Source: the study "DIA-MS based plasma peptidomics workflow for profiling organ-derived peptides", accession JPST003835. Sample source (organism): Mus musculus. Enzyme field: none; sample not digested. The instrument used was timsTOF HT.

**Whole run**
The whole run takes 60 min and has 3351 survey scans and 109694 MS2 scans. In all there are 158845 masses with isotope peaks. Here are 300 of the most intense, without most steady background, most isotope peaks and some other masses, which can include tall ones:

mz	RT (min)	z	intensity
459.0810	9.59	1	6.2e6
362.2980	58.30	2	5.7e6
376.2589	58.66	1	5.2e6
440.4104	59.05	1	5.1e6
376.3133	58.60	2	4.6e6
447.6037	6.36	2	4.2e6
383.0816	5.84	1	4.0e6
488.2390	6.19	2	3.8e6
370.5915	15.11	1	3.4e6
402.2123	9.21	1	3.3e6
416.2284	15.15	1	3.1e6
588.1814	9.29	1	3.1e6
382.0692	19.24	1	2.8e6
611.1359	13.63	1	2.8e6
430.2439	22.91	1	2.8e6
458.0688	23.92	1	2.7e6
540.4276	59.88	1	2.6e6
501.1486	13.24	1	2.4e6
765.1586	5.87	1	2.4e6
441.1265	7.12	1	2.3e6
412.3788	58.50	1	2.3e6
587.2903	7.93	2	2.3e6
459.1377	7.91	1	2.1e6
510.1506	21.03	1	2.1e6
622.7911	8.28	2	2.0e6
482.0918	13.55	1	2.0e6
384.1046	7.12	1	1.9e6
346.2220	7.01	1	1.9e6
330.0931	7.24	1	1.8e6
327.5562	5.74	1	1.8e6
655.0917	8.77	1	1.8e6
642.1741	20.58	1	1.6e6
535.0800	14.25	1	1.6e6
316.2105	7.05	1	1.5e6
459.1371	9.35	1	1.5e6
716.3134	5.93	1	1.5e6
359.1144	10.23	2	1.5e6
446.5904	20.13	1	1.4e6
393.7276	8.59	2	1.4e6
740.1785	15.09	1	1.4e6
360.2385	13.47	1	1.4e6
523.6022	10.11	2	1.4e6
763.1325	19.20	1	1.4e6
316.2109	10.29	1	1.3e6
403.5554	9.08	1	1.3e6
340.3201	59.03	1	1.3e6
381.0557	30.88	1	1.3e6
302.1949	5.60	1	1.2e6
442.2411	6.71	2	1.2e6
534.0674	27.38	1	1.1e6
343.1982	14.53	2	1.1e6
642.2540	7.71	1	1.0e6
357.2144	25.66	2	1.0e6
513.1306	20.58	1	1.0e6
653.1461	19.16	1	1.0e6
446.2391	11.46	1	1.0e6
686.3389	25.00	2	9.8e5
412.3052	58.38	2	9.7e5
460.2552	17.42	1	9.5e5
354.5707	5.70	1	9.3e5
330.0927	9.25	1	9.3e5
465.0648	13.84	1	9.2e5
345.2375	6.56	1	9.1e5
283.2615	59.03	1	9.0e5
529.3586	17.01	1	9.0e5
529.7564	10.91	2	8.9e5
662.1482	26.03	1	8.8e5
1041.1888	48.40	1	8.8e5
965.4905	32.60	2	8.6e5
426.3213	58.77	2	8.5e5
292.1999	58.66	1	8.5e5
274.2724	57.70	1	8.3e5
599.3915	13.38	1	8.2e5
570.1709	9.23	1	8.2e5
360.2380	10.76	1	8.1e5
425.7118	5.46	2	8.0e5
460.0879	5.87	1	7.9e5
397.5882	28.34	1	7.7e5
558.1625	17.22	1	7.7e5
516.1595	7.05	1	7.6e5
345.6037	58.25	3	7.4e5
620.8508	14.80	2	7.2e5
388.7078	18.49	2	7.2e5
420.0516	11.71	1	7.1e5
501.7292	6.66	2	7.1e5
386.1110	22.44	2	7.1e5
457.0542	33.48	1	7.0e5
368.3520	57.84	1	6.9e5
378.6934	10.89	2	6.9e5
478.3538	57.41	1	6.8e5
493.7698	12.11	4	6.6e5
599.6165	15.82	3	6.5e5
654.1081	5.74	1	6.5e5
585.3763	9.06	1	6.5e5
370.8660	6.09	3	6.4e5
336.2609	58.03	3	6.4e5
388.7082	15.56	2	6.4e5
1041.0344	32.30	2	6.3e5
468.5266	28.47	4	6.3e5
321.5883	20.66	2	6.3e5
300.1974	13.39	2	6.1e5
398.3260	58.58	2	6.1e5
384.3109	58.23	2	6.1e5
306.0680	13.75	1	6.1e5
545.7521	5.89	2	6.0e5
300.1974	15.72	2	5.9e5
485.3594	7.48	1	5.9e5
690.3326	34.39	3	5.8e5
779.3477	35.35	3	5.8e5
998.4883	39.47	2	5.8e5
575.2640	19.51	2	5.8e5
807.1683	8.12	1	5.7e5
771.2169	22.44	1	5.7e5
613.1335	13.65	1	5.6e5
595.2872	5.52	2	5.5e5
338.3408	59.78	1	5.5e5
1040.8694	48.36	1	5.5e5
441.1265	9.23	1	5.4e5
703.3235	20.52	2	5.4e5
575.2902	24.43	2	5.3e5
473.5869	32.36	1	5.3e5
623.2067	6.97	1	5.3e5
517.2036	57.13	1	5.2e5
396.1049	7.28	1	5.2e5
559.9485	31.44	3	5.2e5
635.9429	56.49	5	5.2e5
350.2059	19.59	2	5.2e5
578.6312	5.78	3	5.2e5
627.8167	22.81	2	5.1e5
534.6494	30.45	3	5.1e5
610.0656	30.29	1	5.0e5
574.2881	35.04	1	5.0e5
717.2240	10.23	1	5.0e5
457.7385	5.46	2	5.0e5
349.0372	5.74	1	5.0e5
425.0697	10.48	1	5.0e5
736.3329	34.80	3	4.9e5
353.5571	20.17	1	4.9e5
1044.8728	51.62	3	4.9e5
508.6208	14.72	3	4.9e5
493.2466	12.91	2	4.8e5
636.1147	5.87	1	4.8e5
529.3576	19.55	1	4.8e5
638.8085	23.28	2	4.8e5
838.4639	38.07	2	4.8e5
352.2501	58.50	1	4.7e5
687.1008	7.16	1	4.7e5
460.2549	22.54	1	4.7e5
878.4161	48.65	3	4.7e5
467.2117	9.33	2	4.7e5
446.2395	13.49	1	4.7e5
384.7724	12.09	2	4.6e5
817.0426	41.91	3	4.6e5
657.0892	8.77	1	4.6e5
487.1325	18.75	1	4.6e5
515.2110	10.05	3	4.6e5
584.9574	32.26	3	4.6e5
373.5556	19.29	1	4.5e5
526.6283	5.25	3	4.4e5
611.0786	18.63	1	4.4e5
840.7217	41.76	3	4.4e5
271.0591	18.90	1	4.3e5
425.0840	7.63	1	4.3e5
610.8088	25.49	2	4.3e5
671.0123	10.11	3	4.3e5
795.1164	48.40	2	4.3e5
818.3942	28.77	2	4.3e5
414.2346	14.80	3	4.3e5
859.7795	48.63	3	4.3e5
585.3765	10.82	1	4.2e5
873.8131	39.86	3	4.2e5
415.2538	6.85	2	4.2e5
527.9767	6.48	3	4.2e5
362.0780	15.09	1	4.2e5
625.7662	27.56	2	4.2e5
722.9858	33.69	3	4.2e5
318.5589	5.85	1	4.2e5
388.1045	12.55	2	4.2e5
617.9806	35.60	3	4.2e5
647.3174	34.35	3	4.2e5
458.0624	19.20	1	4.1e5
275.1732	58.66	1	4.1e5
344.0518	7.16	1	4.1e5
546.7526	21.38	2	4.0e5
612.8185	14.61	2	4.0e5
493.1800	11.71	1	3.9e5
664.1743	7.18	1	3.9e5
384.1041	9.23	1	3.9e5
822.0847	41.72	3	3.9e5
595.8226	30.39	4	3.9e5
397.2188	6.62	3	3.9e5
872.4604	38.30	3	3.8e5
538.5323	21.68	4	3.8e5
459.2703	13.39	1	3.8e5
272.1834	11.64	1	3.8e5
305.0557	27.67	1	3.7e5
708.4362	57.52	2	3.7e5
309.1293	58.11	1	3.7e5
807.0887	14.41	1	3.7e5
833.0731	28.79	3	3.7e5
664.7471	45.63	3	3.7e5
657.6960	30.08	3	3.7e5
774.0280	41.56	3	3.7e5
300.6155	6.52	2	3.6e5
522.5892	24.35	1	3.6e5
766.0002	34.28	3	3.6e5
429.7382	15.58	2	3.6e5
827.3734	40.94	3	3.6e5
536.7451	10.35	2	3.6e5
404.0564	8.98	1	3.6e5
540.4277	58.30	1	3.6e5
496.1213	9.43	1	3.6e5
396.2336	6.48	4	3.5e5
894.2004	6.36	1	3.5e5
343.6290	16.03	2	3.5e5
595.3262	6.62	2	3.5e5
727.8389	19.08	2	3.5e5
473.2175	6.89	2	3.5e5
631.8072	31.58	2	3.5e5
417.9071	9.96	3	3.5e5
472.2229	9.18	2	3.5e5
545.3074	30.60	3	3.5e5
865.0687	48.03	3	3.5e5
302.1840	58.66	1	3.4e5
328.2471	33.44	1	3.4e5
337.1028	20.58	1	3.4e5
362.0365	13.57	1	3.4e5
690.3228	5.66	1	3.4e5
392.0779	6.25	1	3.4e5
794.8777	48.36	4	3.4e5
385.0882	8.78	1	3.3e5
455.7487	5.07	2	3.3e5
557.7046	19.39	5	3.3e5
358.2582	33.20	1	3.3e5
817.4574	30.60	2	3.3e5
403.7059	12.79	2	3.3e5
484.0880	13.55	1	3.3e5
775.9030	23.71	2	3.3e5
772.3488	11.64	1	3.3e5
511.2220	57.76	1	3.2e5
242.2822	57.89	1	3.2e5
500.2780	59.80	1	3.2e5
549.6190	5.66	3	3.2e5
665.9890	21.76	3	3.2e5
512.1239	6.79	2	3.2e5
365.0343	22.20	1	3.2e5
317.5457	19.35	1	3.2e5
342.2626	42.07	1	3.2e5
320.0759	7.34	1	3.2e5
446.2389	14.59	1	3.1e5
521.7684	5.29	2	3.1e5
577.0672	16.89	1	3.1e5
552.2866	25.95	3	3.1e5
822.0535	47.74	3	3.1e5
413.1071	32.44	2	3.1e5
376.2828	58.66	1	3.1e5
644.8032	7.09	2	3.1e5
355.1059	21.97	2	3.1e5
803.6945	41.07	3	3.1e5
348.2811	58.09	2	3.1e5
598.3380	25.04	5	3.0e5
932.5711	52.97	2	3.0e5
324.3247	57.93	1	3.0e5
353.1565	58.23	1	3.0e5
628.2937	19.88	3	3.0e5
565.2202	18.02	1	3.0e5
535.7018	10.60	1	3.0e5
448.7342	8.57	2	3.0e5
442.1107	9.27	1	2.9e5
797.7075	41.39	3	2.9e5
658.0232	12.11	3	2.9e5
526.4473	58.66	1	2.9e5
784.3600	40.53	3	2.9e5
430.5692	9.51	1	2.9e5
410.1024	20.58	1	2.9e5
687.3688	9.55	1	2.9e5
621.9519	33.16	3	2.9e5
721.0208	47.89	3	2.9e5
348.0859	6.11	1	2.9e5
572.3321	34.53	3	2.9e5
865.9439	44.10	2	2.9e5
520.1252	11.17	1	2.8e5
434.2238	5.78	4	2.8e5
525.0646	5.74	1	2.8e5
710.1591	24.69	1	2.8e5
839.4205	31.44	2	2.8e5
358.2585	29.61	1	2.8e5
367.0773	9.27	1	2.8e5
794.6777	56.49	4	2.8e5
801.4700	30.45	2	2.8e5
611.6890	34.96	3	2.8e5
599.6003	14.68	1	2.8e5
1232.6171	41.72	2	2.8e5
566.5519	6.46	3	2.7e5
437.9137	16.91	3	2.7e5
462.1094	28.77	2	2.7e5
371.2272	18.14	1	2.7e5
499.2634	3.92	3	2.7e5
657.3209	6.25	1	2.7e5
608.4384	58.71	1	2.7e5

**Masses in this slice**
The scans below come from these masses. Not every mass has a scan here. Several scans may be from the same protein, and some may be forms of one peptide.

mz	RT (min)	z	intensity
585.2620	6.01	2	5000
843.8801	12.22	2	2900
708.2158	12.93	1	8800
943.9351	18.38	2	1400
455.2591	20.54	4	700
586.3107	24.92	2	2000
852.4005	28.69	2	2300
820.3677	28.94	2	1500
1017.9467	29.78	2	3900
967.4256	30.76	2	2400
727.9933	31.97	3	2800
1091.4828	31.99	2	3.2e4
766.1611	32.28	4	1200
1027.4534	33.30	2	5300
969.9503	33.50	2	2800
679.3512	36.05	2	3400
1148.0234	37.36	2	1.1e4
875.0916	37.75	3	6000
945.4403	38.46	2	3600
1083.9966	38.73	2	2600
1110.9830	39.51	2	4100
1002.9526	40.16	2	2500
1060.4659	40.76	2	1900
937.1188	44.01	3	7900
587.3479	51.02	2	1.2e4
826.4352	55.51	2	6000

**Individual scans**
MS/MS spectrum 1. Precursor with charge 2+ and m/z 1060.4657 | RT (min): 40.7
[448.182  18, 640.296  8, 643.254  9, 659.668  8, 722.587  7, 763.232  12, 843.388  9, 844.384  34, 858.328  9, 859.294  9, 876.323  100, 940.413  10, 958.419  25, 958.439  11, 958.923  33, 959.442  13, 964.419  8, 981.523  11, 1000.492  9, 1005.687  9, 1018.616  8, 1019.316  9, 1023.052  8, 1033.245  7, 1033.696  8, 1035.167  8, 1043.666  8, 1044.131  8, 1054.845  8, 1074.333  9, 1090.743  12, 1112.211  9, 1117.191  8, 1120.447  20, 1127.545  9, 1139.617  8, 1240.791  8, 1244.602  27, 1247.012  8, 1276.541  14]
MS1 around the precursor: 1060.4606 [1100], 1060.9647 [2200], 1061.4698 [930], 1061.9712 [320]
Proposed peptides:
#1 DDSDSENLPFRPEGLDQW: fairly confident, 90%
From: Peptide YY (Pyy, Q9EPS2)
Matched peaks: [(876.323, "b8+"), (844.384, "y7+"), (958.923, "b17++ 13C"), (1244.602, "y10+"), (958.419, "b17++"), (1120.447, "b10+"), (448.182, "y3+"), (1276.541, "b11+"), (763.232, "b7+"), (859.294, "b8-NH3+"), (1000.492, "y8+"), (640.296, "int(PEGLDQ)")]

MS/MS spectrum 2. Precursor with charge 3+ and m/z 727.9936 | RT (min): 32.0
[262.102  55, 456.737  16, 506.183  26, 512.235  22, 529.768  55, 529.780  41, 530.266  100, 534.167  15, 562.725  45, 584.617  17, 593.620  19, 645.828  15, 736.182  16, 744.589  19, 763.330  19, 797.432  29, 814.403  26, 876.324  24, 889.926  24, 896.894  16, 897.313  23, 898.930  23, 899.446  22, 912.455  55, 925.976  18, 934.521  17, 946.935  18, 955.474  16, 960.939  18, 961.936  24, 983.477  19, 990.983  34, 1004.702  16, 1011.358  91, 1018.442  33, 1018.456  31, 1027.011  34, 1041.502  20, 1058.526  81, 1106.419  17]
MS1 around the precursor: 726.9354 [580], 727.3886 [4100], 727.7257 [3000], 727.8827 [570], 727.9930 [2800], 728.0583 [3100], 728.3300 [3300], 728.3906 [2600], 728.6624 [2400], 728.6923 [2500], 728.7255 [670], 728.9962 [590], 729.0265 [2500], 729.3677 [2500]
Proposed peptides:
#1 FTDDSDSENLPFRPEGLDQ: fairly confident, 90%
From: Peptide YY (Pyy, Q9EPS2)
Matched peaks: [(1011.358, "b9+"), (1058.526, "y9+"), (262.102, "y2+"), (529.768, "y9++"), (1018.442, "b18++"), (814.403, "y7+"), (897.313, "b8+"), (512.235, "int(PEGLD)"), (1041.502, "y9-NH3+"), (960.939, "b17++"), (1106.419, "b10-H2O+")]

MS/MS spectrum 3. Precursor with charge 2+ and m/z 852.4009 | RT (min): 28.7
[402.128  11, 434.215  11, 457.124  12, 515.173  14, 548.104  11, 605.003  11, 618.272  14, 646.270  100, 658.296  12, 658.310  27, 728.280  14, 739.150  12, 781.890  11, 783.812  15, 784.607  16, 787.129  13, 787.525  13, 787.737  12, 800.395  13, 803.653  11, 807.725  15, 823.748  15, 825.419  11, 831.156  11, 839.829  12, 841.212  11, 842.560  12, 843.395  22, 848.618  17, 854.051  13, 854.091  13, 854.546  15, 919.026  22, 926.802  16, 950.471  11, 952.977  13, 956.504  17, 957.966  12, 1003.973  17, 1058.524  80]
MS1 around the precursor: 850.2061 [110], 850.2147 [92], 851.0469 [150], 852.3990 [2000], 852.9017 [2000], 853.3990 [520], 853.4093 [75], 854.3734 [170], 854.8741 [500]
Proposed peptides:
#1 SDSENLPFRPEGLDQ: tentative, 60%
#2 other: tentative, 40%
From: Peptide YY (Pyy, Q9EPS2), if the peptide is right
Matched peaks: [(646.270, "b6+"), (1058.524, "y9+"), (658.310, "y6+"), (843.395, "precursor-H2O++"), (618.272, "a6+"), (515.173, "b5-H2O+")]

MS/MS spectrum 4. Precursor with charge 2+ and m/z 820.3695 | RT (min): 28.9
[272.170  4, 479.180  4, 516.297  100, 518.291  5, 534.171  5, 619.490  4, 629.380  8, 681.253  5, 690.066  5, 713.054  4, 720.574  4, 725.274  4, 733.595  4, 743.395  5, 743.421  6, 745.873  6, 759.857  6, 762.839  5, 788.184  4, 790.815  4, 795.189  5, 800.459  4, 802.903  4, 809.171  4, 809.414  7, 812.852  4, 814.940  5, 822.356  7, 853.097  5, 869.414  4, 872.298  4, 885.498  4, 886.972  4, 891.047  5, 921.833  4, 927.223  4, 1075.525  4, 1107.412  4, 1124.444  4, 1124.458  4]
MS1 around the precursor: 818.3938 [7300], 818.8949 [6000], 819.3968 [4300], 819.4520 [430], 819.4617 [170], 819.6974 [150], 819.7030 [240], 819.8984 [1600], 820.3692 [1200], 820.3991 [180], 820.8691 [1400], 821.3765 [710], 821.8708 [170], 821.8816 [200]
Proposed peptides:
#1 FTDDSDSENLPFRP: fairly confident, 90%
From: Peptide YY (Pyy, Q9EPS2)
Matched peaks: [(516.297, "y4+"), (629.380, "y5+"), (743.421, "y6+"), (762.839, "b13++"), (1107.412, "b10-NH3+"), (272.170, "y2+"), (479.180, "b4+"), (1124.444, "b10+")]

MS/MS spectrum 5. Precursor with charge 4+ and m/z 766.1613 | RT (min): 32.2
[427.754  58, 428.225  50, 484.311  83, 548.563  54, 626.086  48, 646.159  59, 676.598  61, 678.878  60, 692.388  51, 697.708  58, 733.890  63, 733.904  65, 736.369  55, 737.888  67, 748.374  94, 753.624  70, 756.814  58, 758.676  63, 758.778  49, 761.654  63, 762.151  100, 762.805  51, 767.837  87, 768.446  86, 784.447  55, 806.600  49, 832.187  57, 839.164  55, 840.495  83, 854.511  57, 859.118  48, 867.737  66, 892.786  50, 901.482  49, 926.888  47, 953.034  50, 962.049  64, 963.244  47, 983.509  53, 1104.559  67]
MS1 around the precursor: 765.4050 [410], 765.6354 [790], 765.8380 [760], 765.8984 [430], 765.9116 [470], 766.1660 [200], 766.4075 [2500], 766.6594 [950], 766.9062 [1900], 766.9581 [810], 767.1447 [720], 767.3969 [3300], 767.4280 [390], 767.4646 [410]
Proposed peptides:
#1 YNRWYQDLDKIDQKDLIHKVKTEL: tentative, 60%
#2 other: tentative, 40%
From: Prenylcysteine oxidase 1-like (Pcyox1l, Q8C7K6), if the peptide is right
Matched peaks: [(748.374, "b11++"), (840.495, "y14++"), (1104.559, "b17++"), (962.049, "y16++"), (761.654, "precursor-H2O++++"), (427.754, "y7++"), (854.511, "y7+"), (953.034, "y16-H2O++")]

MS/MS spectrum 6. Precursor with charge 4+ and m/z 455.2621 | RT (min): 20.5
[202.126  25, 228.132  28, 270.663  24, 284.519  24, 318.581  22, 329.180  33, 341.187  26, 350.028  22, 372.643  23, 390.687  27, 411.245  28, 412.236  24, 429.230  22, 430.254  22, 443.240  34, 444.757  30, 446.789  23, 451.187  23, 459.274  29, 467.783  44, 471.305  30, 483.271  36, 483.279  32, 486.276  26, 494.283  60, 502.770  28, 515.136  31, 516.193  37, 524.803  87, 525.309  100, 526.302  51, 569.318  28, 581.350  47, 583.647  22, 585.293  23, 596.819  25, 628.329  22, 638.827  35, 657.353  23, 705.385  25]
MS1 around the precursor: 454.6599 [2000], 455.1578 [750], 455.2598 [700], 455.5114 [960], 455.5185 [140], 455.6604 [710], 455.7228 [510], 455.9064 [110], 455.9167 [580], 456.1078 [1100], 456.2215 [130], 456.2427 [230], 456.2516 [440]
Proposed peptides:
#1 SLRHYLNLVTRQRY-(amid): fairly confident, 90%
From: Peptide YY (Pyy, Q9EPS2)
Matched peaks: [(525.309, "y8++ 13C"), (524.803, "y8++"), (494.283, "b4+"), (581.350, "y9++"), (467.783, "y7++"), (329.180, "b5++"), (459.274, "y7-NH3++"), (411.245, "y6++"), (705.385, "y5-NH3+"), (657.353, "b5+")]

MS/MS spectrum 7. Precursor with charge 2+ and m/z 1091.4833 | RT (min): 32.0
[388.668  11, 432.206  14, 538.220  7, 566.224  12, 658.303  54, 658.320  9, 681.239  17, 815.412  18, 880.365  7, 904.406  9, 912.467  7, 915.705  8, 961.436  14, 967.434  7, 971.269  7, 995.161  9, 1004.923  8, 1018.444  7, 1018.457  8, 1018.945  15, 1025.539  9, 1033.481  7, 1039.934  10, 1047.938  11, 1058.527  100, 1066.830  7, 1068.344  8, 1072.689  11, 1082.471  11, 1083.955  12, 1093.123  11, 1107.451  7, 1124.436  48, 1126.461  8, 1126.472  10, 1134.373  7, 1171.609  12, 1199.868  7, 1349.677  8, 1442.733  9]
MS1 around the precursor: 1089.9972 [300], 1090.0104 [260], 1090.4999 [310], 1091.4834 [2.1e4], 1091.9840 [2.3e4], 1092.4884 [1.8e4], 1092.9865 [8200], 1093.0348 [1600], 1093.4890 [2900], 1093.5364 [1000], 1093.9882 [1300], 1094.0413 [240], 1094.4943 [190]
Relative to scan 4, the neutral mass is about 542.23 Da heavier. Recurring here: scan 4's b10+. Shifted by that mass: that scan's y4+ to 1058.527 (y9+ here), y5+ to 1171.609 (y10+ here).
Proposed peptides:
#1 FTDDSDSENLPFRPEGLDQ: fairly confident, 90%
From: Peptide YY (Pyy, Q9EPS2)
Matched peaks: [(1058.527, "y9+"), (658.303, "y6+"), (1124.436, "b10+"), (681.239, "b6+"), (1018.945, "b18++ 13C"), (432.206, "y4+"), (1171.609, "y10+"), (1082.471, "precursor-H2O++"), (904.406, "b16++"), (1018.444, "b18++"), (967.434, "y17++")]

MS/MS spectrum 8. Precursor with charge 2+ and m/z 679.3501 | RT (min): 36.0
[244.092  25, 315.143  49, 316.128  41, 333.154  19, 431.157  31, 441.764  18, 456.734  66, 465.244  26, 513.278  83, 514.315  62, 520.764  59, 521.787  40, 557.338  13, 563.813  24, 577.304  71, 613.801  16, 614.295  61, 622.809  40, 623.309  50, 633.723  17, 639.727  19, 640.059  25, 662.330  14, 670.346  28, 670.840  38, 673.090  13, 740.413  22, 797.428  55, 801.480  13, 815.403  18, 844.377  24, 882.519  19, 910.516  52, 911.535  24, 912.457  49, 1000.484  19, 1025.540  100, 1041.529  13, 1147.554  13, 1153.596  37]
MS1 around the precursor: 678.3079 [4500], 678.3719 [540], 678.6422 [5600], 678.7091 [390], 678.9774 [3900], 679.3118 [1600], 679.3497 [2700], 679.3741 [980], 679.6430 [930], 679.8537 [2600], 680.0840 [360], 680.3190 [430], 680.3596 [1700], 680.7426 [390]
Relative to scan 1, the neutral mass is about 762.23 Da lighter. Recurring here: scan 1's y7+ and y8+. Shifted by that mass, divided by the ion's charge: scan 1's b11+ to 514.315 (b4+ here), b17++ to 577.304 (b10++ here).
Proposed peptides:
#1 LPFRPEGLDQW: confident, 99%
From: Peptide YY (Pyy, Q9EPS2)
Matched peaks: [(1025.540, "b9+"), (513.278, "b9++"), (577.304, "b10++"), (514.315, "b4+"), (614.295, "y10-NH3++"), (797.428, "b7+"), (910.516, "b8+"), (623.309, "y10++ 13C"), (315.143, "y2-H2O+"), (316.128, "y2-NH3+"), (622.809, "y10++"), (670.840, "precursor-NH3++"), (1153.596, "b10+"), (431.157, "y3-NH3+"), (670.346, "precursor-H2O++"), (244.092, "int(DQ)"), (844.377, "y7+"), (740.413, "b6+"), (333.154, "y2+"), (882.519, "a8+"), (1000.484, "y8+"), (613.801, "y10-H2O++"), (1147.554, "y9+")]

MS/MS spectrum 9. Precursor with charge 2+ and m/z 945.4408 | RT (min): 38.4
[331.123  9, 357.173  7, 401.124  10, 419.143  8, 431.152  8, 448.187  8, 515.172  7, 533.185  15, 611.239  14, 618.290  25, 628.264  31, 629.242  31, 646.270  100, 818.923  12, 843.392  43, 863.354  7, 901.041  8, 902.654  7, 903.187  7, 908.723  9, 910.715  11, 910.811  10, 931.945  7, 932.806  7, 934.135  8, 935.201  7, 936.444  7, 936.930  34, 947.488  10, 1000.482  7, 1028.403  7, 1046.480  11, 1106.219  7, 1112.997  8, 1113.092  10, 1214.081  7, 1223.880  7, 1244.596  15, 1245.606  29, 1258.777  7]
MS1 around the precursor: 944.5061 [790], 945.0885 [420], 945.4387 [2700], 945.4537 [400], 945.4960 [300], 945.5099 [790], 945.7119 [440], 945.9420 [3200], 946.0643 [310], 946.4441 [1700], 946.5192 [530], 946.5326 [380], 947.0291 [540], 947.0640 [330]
Relative to scan 1, the neutral mass is about 230.05 Da lighter. The peaks in common include that scan's y3+, y8+ and y10+. Shifted by that mass, divided by the ion's charge: scan 1's b7+ to 533.185 (b5+ here), b8+ to 646.270 (b6+ here), b11+ to 1046.480 (b9+ here), b17++ to 843.392 (b15++ here).
Proposed peptides:
#1 SDSENLPFRPEGLDQW: confident, 99%
From: Peptide YY (Pyy, Q9EPS2)
Matched peaks: [(646.270, "b6+"), (843.392, "b15++"), (936.930, "precursor-NH3++"), (628.264, "b6-H2O+"), (629.242, "b6-NH3+"), (618.290, "y5+"), (1244.596, "y10+"), (533.185, "b5+"), (1046.480, "b9+"), (401.124, "b4-H2O+"), (331.123, "int(SEN)"), (448.187, "y3+"), (431.152, "y3-NH3+"), (419.143, "b4+"), (936.444, "precursor-H2O++"), (515.172, "b5-H2O+"), (1000.482, "y8+")]

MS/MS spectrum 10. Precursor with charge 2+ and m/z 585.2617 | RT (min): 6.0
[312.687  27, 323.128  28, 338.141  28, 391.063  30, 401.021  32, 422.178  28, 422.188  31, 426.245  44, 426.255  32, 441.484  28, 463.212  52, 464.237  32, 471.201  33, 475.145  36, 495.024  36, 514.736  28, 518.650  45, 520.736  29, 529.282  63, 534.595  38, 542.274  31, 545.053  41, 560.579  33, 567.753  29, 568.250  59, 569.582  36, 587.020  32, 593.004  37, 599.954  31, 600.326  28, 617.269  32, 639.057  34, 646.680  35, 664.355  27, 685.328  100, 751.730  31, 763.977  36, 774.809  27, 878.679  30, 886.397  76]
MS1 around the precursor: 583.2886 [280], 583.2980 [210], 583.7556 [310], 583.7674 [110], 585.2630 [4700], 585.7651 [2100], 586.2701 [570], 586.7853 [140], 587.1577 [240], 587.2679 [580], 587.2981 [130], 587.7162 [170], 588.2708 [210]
Proposed peptides:
#1 EPGGGSSGDGRPP: fairly confident, 90%
From: Eukaryotic peptide chain release factor GTP-binding subunit ERF3A (Gspt1, Q8R050)
Matched peaks: [(685.328, "y7+"), (886.397, "y10+"), (463.212, "y11-H2O++"), (426.245, "y4+"), (520.736, "y12++")]

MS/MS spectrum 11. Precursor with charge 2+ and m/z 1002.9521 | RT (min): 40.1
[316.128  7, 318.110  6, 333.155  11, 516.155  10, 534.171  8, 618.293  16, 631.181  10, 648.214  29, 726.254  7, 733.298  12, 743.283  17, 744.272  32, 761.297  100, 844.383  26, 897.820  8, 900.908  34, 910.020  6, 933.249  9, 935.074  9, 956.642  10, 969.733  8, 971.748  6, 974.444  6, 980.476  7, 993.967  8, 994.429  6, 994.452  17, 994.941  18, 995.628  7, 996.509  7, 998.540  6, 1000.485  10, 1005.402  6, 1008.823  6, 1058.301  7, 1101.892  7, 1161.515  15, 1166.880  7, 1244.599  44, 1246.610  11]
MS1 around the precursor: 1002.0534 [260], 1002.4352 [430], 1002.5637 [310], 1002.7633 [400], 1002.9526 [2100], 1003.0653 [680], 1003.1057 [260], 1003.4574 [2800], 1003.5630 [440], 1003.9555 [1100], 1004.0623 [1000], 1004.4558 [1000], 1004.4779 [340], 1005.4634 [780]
Compared with scan 9, the neutral mass is about 115.02 Da heavier. The peaks in common include that scan's y5+, y8+ and y10+. Moved by the same mass, divided by the ion's charge: that scan's b4+ to 534.171 (b5+ here), b5+ to 648.214 (b6+ here), b6+ to 761.297 (b7+ here), b9+ to 1161.515 (b10+ here), b15++ to 900.908 (b16++ here).
Proposed peptides:
#1 DSDSENLPFRPEGLDQW: confident, 99%
From: Peptide YY (Pyy, Q9EPS2)
Matched peaks: [(761.297, "b7+"), (1244.599, "y10+"), (900.908, "b16++"), (744.272, "b7-NH3+"), (648.214, "b6+"), (844.383, "y7+"), (743.283, "b7-H2O+"), (618.293, "y5+"), (1161.515, "b10+"), (733.298, "a7+"), (333.155, "y2+"), (1000.485, "y8+"), (631.181, "b6-NH3+"), (516.155, "b5-H2O+"), (534.171, "b5+"), (316.128, "y2-NH3+"), (1005.402, "b9+"), (994.429, "precursor-NH3++")]

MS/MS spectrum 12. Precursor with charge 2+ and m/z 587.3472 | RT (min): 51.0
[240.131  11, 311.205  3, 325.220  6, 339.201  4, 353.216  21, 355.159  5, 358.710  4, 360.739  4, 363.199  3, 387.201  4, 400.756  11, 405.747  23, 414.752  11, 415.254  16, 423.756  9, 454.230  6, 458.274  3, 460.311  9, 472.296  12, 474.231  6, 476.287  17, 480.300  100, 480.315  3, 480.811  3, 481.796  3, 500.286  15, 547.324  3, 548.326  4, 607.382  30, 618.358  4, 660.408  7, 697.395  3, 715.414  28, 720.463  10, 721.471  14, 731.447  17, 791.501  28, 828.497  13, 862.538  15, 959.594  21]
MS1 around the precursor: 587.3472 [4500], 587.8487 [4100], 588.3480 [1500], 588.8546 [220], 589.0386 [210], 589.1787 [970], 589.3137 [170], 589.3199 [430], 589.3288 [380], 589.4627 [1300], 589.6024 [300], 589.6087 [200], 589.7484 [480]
Proposed peptides:
#1 DVPAALFSKLL: confident, 99%
From: Peptide YY (Pyy, Q9EPS2)
Matched peaks: [(480.300, "y9++"), (607.382, "y5+"), (791.501, "y7+"), (353.216, "int(PAAL)"), (959.594, "y9+"), (476.287, "int(LFSK)"), (862.538, "y8+"), (500.286, "int(PAALF)"), (720.463, "y6+"), (460.311, "y4+"), (454.230, "b5+"), (339.201, "int(VPAA)"), (360.739, "y6++")]

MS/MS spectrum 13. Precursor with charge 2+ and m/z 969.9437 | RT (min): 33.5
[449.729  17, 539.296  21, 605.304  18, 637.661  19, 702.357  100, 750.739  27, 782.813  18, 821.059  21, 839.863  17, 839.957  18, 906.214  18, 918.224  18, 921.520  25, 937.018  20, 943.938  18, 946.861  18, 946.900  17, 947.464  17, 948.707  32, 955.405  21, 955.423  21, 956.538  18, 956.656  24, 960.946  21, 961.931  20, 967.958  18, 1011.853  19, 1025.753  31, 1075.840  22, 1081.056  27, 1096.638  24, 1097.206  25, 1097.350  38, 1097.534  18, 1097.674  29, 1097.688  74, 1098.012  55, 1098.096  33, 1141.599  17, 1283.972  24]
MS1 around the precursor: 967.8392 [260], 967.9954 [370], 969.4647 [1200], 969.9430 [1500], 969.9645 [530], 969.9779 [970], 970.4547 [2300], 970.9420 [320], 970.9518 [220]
Proposed peptides:
#1 LFTDDSDSENLPFRPEG: tentative, 60%
#2 other: tentative, 40%
From: Peptide YY (Pyy, Q9EPS2), if the peptide is right
Matched peaks: [(702.357, "y6+"), (960.946, "precursor-H2O++"), (605.304, "y5+"), (839.863, "y15++")]

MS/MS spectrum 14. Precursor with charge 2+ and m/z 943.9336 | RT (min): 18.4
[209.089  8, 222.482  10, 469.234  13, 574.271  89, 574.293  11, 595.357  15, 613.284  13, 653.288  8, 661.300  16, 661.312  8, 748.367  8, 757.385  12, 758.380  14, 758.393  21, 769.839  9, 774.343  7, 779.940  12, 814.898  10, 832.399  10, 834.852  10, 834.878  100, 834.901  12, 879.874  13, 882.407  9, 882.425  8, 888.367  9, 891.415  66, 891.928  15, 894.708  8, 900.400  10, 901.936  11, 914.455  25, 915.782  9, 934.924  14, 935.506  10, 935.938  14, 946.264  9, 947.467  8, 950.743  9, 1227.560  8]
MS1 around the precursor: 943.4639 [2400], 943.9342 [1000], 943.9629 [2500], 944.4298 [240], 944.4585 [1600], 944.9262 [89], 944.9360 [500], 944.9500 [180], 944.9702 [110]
Proposed peptides:
#1 YPAKPEAPGEDASPEELS: fairly confident, 90%
From: Peptide YY (Pyy, Q9EPS2)
Matched peaks: [(834.878, "b16++"), (574.271, "y5+"), (891.415, "b17++"), (661.300, "y6+"), (934.924, "precursor-H2O++"), (757.385, "b7+"), (882.407, "b17-H2O++"), (769.839, "y15-NH3++")]

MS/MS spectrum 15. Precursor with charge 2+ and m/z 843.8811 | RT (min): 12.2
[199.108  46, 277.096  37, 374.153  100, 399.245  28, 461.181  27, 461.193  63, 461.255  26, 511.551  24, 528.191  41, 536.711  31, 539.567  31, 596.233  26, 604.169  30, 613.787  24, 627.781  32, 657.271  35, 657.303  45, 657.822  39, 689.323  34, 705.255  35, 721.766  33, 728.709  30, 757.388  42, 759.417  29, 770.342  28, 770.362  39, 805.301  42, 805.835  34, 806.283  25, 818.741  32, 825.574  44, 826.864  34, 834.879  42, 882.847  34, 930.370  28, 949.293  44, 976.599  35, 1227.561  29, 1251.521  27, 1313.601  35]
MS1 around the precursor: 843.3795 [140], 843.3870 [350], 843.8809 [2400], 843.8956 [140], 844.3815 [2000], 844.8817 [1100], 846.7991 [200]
Proposed peptides:
#1 YPAKPEAPGEDASPEE: fairly confident, 90%
From: Peptide YY (Pyy, Q9EPS2)
Matched peaks: [(374.153, "y3+"), (461.193, "y4+"), (657.303, "b13++"), (757.388, "b7+"), (834.879, "precursor-H2O++"), (1313.601, "b13+"), (770.342, "b15++"), (930.370, "y9+"), (613.787, "b12++")]

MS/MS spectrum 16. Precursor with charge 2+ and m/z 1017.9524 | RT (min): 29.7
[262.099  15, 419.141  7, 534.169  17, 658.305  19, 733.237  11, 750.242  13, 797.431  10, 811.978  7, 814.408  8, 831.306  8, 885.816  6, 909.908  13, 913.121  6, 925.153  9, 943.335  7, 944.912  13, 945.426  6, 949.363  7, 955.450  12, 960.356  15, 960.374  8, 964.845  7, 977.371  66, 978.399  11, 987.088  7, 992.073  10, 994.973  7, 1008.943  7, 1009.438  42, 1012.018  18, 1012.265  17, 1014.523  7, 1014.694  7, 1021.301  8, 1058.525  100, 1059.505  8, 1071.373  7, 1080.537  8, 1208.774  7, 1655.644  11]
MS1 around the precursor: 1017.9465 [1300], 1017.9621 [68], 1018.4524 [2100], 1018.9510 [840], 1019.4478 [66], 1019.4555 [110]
Relative to scan 7, the neutral mass is about 147.06 Da lighter. The peaks in common include scan 7's y6+ and y9+. Moved by the same mass, divided by the ion's charge: that scan's b6+ to 534.169 (b5+ here), b10+ to 977.371 (b9+ here), b18++ to 944.912 (b17++ here).
Proposed peptides:
#1 TDDSDSENLPFRPEGLDQ: confident, 99%
From: Peptide YY (Pyy, Q9EPS2)
Matched peaks: [(1058.525, "y9+"), (977.371, "b9+"), (1009.438, "precursor-NH3++"), (658.305, "y6+"), (534.169, "b5+"), (944.912, "b17++"), (750.242, "b7+"), (909.908, "y16++"), (814.408, "y7+"), (1008.943, "precursor-H2O++"), (419.141, "b4+")]

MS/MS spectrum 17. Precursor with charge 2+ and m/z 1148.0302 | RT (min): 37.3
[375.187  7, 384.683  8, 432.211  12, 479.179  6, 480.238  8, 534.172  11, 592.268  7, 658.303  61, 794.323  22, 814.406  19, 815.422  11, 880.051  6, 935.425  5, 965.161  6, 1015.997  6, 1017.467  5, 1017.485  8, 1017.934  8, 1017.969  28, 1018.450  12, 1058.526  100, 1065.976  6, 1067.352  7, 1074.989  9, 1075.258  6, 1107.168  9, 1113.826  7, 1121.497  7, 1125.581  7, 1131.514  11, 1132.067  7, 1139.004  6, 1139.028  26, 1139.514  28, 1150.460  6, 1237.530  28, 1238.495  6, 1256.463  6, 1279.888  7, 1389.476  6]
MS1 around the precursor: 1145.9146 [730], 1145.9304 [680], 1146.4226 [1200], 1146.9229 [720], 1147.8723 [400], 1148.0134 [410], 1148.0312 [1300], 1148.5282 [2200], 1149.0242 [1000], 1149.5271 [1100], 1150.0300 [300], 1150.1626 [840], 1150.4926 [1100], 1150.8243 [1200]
Relative to scan 2, this peptide measures about 113.09 Da heavier. Recurring here: that scan's y7+ and y9+. Shifted by that mass, divided by the ion's charge: scan 2's b17++ to 1017.485 (b18++ here), b18++ to 1074.989 (b19++ here), y2+ to 375.187 (y3+ here).
Proposed peptides:
#1 LFTDDSDSENLPFRPEGLDQ: confident, 99%
From: Peptide YY (Pyy, Q9EPS2)
Matched peaks: [(1058.526, "y9+"), (658.303, "y6+"), (1139.514, "precursor-NH3++"), (1237.530, "b11+"), (1139.028, "precursor-H2O++"), (794.323, "b7+"), (814.406, "y7+"), (432.211, "y4+"), (1074.989, "b19++"), (1017.485, "b18++"), (1017.934, "y18++"), (375.187, "y3+"), (592.268, "b5+"), (479.179, "int(FTDD)"), (1065.976, "b19-H2O++")]

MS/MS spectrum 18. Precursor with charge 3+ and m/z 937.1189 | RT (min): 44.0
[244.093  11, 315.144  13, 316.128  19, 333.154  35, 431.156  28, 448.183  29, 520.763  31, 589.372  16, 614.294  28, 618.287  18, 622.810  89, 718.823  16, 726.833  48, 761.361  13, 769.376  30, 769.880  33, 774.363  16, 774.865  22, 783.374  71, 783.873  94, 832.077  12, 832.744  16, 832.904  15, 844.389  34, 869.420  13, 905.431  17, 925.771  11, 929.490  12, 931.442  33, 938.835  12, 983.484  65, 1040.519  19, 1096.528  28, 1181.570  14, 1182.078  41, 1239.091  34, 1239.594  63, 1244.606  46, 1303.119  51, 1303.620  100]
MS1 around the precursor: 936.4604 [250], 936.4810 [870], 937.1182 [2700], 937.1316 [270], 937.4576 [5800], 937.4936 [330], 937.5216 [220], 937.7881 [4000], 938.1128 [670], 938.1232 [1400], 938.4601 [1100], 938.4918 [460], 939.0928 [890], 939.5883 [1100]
Against scan 1, the neutral mass is about 689.42 Da heavier. The peaks in common include scan 1's y3+, y7+ and y10+. Moved by the same mass, divided by the ion's charge: scan 1's b17++ to 1303.119 (b23++ here).
Proposed peptides:
#1 SKLLFTDDSDSENLPFRPEGLDQW: fairly confident, 90%
From: Peptide YY (Pyy, Q9EPS2)
Matched peaks: [(1303.620, "b23++ 13C"), (783.873, "b14++ 13C"), (622.810, "y10++"), (783.374, "b14++"), (983.484, "b17++"), (1239.594, "b22++ 13C"), (1303.119, "b23++"), (726.833, "b13++"), (1244.606, "y10+"), (333.154, "y2+"), (1239.091, "b22++"), (844.389, "y7+"), (931.442, "precursor-NH3+++"), (448.183, "y3+"), (1096.528, "b19++"), (431.156, "y3-NH3+"), (614.294, "y10-NH3++"), (774.865, "b14-NH3++"), (316.128, "y2-NH3+"), (618.287, "y5+"), (905.431, "b16++"), (774.363, "b14-H2O++"), (589.372, "b5+"), (1181.570, "b21++"), (315.144, "y2-H2O+"), (244.093, "int(EN)")]

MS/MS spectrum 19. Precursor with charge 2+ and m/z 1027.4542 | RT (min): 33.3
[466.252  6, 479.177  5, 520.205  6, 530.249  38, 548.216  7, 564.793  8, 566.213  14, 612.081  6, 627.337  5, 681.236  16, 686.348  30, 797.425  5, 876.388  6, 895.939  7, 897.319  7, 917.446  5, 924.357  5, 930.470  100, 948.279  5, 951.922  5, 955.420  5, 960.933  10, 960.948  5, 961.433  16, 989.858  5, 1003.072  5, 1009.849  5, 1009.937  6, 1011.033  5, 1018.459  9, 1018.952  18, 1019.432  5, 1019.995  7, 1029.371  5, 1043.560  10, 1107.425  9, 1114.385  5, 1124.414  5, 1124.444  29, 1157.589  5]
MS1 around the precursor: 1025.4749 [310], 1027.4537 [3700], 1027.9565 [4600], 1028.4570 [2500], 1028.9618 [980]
Compared with scan 7, this peptide measures about 128.06 Da lighter. The peaks in common include that scan's b6+ and b10+. Moved by the same mass: that scan's y6+ to 530.249 (y5+ here), y9+ to 930.470 (y8+ here), y10+ to 1043.560 (y9+ here).
Proposed peptides:
#1 FTDDSDSENLPFRPEGLD: confident, 99%
From: Peptide YY (Pyy, Q9EPS2)
Matched peaks: [(930.470, "y8+"), (530.249, "y5+"), (686.348, "y6+"), (1124.444, "b10+"), (1018.952, "precursor-NH3++"), (961.433, "b17++ 13C"), (681.236, "b6+"), (566.213, "b5+"), (960.933, "b17++"), (1043.560, "y9+"), (1107.425, "b10-NH3+"), (1018.459, "precursor-H2O++"), (897.319, "b8+"), (479.177, "b4+"), (1157.589, "y10+"), (951.922, "b17-H2O++")]

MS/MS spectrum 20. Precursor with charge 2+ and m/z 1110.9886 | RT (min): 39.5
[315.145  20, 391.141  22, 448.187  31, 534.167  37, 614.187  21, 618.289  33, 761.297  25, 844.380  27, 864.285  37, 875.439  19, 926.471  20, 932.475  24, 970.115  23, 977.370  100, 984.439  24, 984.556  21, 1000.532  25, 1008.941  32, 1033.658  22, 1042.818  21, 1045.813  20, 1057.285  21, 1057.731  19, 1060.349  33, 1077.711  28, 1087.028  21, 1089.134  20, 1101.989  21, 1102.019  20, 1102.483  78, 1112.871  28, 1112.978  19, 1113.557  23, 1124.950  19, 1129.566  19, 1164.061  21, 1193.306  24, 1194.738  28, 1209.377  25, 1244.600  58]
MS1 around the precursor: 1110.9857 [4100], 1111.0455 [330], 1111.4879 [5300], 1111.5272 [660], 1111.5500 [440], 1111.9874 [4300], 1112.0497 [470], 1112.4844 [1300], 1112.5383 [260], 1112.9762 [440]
Compared with scan 1, the neutral mass is about 101.05 Da heavier. The peaks in common include that scan's y3+, y7+ and y10+. Shifted by that mass, divided by the ion's charge: scan 1's b7+ to 864.285 (b8+ here), b8+ to 977.370 (b9+ here), b17++ to 1008.941 (b18++ here).
Proposed peptides:
#1 TDDSDSENLPFRPEGLDQW: fairly confident, 90%
From: Peptide YY (Pyy, Q9EPS2)
Matched peaks: [(977.370, "b9+"), (1102.483, "precursor-NH3++"), (1244.600, "y10+"), (864.285, "b8+"), (534.167, "b5+"), (618.289, "y5+"), (1008.941, "b18++"), (448.187, "y3+"), (844.380, "y7+"), (1101.989, "precursor-H2O++"), (315.145, "y2-H2O+")]

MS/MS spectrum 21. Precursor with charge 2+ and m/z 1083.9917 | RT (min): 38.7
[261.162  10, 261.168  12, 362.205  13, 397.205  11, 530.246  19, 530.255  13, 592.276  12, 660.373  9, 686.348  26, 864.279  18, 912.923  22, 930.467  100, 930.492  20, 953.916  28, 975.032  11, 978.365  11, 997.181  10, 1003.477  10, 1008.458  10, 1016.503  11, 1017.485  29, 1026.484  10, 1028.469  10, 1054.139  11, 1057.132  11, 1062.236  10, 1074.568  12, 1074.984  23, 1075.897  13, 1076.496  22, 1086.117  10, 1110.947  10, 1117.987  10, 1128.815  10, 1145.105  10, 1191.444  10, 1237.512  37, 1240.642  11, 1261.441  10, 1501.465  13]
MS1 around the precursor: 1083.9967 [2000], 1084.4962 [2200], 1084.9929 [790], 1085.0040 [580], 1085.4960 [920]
Compared with scan 19, this peptide measures about 113.08 Da heavier. Shared peaks include scan 19's y5+, y6+ and y8+. Moved by the same mass, divided by the ion's charge: that scan's b10+ to 1237.512 (b11+ here), b17++ to 1017.485 (b18++ here).
Proposed peptides:
#1 LFTDDSDSENLPFRPEGLD: fairly confident, 90%
From: Peptide YY (Pyy, Q9EPS2)
Matched peaks: [(930.467, "y8+"), (1237.512, "b11+"), (1017.485, "b18++"), (953.916, "y17++"), (686.348, "y6+"), (1074.984, "precursor-H2O++"), (530.246, "y5+"), (362.205, "b3+"), (397.205, "int(PEGL)"), (1008.458, "b18-H2O++"), (261.162, "b2+")]

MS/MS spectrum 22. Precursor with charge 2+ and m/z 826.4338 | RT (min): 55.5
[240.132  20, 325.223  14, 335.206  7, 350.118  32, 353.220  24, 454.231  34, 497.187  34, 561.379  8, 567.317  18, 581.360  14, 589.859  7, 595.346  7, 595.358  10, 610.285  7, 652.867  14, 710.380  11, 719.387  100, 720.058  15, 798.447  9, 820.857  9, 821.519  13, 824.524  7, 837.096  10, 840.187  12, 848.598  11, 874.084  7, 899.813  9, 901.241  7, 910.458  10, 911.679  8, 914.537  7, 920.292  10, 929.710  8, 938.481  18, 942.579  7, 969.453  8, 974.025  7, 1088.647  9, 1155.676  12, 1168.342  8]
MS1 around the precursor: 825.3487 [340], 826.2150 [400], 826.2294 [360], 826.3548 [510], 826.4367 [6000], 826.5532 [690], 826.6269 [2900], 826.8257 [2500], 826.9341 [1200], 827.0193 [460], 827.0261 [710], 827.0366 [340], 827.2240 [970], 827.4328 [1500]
Compared with scan 12, this peptide measures about 478.17 Da heavier. The peaks in common include that scan's b5+. Shifted by that mass, divided by the ion's charge: that scan's y4+ to 938.481 (y8+ here), y9++ to 719.387 (y13++ here).
Proposed peptides:
#1 DVPAALFSKLLFTDD: fairly confident, 90%
From: Peptide YY (Pyy, Q9EPS2)
Matched peaks: [(719.387, "y13++"), (454.231, "b5+"), (497.187, "y4+"), (350.118, "y3+"), (353.220, "int(PAAL)"), (240.132, "int(PAA)"), (567.317, "b6+"), (938.481, "y8+"), (1155.676, "b11+"), (710.380, "y13-H2O++")]

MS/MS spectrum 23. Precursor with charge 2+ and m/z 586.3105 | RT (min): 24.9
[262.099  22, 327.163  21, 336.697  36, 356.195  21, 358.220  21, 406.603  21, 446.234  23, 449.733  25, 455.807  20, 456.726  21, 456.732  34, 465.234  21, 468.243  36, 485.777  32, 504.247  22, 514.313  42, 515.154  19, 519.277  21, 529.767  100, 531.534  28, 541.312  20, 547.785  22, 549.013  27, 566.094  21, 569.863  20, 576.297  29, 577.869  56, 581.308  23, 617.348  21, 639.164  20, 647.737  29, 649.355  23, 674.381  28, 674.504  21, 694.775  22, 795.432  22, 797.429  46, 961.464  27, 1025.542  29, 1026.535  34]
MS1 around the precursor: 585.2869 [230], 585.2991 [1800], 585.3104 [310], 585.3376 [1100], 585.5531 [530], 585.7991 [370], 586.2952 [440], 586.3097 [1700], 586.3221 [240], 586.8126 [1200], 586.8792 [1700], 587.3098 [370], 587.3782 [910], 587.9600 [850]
Against scan 8, the neutral mass is about 186.08 Da lighter. The peaks in common include scan 8's b4+, b7+ and b9+. Moved by the same mass, divided by the ion's charge: that scan's y9+ to 961.464 (y8+ here), y10++ to 529.767 (y9++ here).
Proposed peptides:
#1 LPFRPEGLDQ: confident, 99%
From: Peptide YY (Pyy, Q9EPS2)
Matched peaks: [(529.767, "y9++"), (797.429, "b7+"), (514.313, "b4+"), (1025.542, "b9+"), (961.464, "y8+"), (262.099, "y2+")]

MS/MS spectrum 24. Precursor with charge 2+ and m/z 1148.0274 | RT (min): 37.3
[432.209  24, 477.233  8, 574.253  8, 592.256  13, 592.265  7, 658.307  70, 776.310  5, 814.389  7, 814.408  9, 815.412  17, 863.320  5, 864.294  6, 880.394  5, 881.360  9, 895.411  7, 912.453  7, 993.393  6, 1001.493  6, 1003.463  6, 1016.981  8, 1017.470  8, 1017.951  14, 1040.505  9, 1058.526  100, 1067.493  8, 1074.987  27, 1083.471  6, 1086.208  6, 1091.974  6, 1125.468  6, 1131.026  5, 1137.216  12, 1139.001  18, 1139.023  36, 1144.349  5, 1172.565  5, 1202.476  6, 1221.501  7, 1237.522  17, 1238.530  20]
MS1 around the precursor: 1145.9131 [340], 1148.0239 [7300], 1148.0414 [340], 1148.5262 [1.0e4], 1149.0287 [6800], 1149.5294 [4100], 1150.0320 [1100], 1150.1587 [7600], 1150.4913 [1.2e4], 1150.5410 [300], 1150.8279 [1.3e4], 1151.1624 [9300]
Same precursor as scan 17 and at about the same time. Shared peaks include that scan's b11+, b18++, b19++, y4+, y6+, y7+, y9+ and y18++.
Proposed peptides:
#1 LFTDDSDSENLPFRPEGLDQ: confident, 99%
From: Peptide YY (Pyy, Q9EPS2)
Matched peaks: [(1058.526, "y9+"), (658.307, "y6+"), (1139.023, "precursor-H2O++"), (1074.987, "b19++"), (432.209, "y4+"), (1238.530, "b11+ 13C"), (1237.522, "b11+"), (1017.951, "y18++"), (881.360, "b8+"), (1040.505, "y9-H2O+"), (814.408, "y7+"), (574.253, "b5-H2O+"), (1017.470, "b18++"), (477.233, "b4+"), (592.265, "b5+"), (776.310, "b7-H2O+")]

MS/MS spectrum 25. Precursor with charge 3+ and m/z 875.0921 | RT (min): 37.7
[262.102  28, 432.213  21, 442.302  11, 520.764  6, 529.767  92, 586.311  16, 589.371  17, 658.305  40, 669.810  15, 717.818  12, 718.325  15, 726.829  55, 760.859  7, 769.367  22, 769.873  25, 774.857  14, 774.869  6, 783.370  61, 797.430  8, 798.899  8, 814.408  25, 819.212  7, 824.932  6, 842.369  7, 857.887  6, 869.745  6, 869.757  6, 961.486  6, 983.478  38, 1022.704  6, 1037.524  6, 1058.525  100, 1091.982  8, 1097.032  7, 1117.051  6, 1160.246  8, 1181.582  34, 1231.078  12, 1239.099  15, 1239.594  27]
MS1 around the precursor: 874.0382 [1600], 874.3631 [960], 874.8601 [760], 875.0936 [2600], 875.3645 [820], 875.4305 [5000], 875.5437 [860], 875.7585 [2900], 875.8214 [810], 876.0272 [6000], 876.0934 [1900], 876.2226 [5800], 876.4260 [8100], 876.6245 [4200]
Against scan 18, the neutral mass is about 186.08 Da lighter. Recurring here: scan 18's b5+, b13++, b14++, b17++, b21++ and b22++. Shifted by that mass, divided by the ion's charge: scan 18's y3+ to 262.102 (y2+ here), y5+ to 432.213 (y4+ here), y7+ to 658.305 (y6+ here), y10+ to 1058.525 (y9+ here), y10++ to 529.767 (y9++ here).
Proposed peptides:
#1 SKLLFTDDSDSENLPFRPEGLDQ: confident, 99%
From: Peptide YY (Pyy, Q9EPS2)
Matched peaks: [(1058.525, "y9+"), (529.767, "y9++"), (783.370, "b14++"), (726.829, "b13++"), (658.305, "y6+"), (983.478, "b17++"), (1181.582, "b21++"), (262.102, "y2+"), (1239.594, "b22++ 13C"), (814.408, "y7+"), (432.213, "y4+"), (589.371, "b5+"), (586.311, "y10++"), (1239.099, "b22++"), (718.325, "b13-NH3++"), (669.810, "b12++"), (774.857, "b14-NH3++"), (717.818, "b13-H2O++"), (442.302, "b4+"), (520.764, "y9-H2O++"), (961.486, "y8+")]

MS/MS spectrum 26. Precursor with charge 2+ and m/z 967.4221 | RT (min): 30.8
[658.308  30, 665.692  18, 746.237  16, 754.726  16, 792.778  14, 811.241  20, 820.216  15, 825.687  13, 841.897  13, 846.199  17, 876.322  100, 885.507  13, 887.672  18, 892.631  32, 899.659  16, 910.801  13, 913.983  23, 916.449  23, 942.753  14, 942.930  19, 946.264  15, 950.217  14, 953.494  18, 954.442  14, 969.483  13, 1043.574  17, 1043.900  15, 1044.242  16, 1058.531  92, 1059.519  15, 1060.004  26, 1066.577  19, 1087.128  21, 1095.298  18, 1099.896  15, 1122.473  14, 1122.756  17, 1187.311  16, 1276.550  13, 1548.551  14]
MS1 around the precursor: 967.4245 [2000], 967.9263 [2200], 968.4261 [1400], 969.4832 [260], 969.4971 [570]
Against scan 16, this peptide measures about 101.06 Da lighter. Shared peaks include that scan's y6+ and y9+. Moved by the same mass: scan 16's b9+ to 876.322 (b8+ here).
Proposed peptides:
#1 DDSDSENLPFRPEGLDQ: tentative, 60%
#2 other: tentative, 40%
From: Peptide YY (Pyy, Q9EPS2), if the peptide is right
Matched peaks: [(876.322, "b8+"), (1058.531, "y9+"), (658.308, "y6+"), (1276.550, "b11+")]

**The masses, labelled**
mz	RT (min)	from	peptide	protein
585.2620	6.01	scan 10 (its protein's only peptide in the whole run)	EPGGGSSGDGRPP	Gspt1 (rests on one peptide)
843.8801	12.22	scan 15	YPAKPEAPGEDASPEE	Pyy
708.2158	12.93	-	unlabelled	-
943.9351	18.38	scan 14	YPAKPEAPGEDASPEELS	Pyy
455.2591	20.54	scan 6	SLRHYLNLVTRQRY-(amid)	Pyy
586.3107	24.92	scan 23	LPFRPEGLDQ	Pyy
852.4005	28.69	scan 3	SDSENLPFRPEGLDQ (uncertain)	Pyy, if the peptide is right
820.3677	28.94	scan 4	FTDDSDSENLPFRP	Pyy
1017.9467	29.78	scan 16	TDDSDSENLPFRPEGLDQ	Pyy
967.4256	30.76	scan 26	DDSDSENLPFRPEGLDQ (uncertain)	Pyy, if the peptide is right
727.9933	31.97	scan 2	FTDDSDSENLPFRPEGLDQ	Pyy
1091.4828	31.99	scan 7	FTDDSDSENLPFRPEGLDQ	Pyy
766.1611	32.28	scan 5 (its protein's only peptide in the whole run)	YNRWYQDLDKIDQKDLIHKVKTEL (uncertain)	Pcyox1l, if the peptide is right (rests on one peptide)
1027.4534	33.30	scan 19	FTDDSDSENLPFRPEGLD	Pyy
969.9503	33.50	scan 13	LFTDDSDSENLPFRPEG (uncertain)	Pyy, if the peptide is right
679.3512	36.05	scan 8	LPFRPEGLDQW	Pyy
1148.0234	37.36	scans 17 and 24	LFTDDSDSENLPFRPEGLDQ	Pyy
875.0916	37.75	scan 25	SKLLFTDDSDSENLPFRPEGLDQ	Pyy
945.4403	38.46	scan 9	SDSENLPFRPEGLDQW	Pyy
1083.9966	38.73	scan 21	LFTDDSDSENLPFRPEGLD	Pyy
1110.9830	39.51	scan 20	TDDSDSENLPFRPEGLDQW	Pyy
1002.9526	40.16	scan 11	DSDSENLPFRPEGLDQW	Pyy
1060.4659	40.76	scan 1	DDSDSENLPFRPEGLDQW	Pyy
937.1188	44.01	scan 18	SKLLFTDDSDSENLPFRPEGLDQW	Pyy
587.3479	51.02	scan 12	DVPAALFSKLL	Pyy
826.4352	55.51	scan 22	DVPAALFSKLLFTDD	Pyy

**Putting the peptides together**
- Scans 1, 2, 4, 6, 7, 8, 9, 11, 12, 14, 15, 16, 17, 18, 19, 20, 21, 22, 23, 24 and 25: 19 peptides of Peptide YY (Pyy, Q9EPS2). These scans cover residues 29-46, 51-64 and 68-98 of its 98 residues. Scans 3, 13 and 26 may belong here too.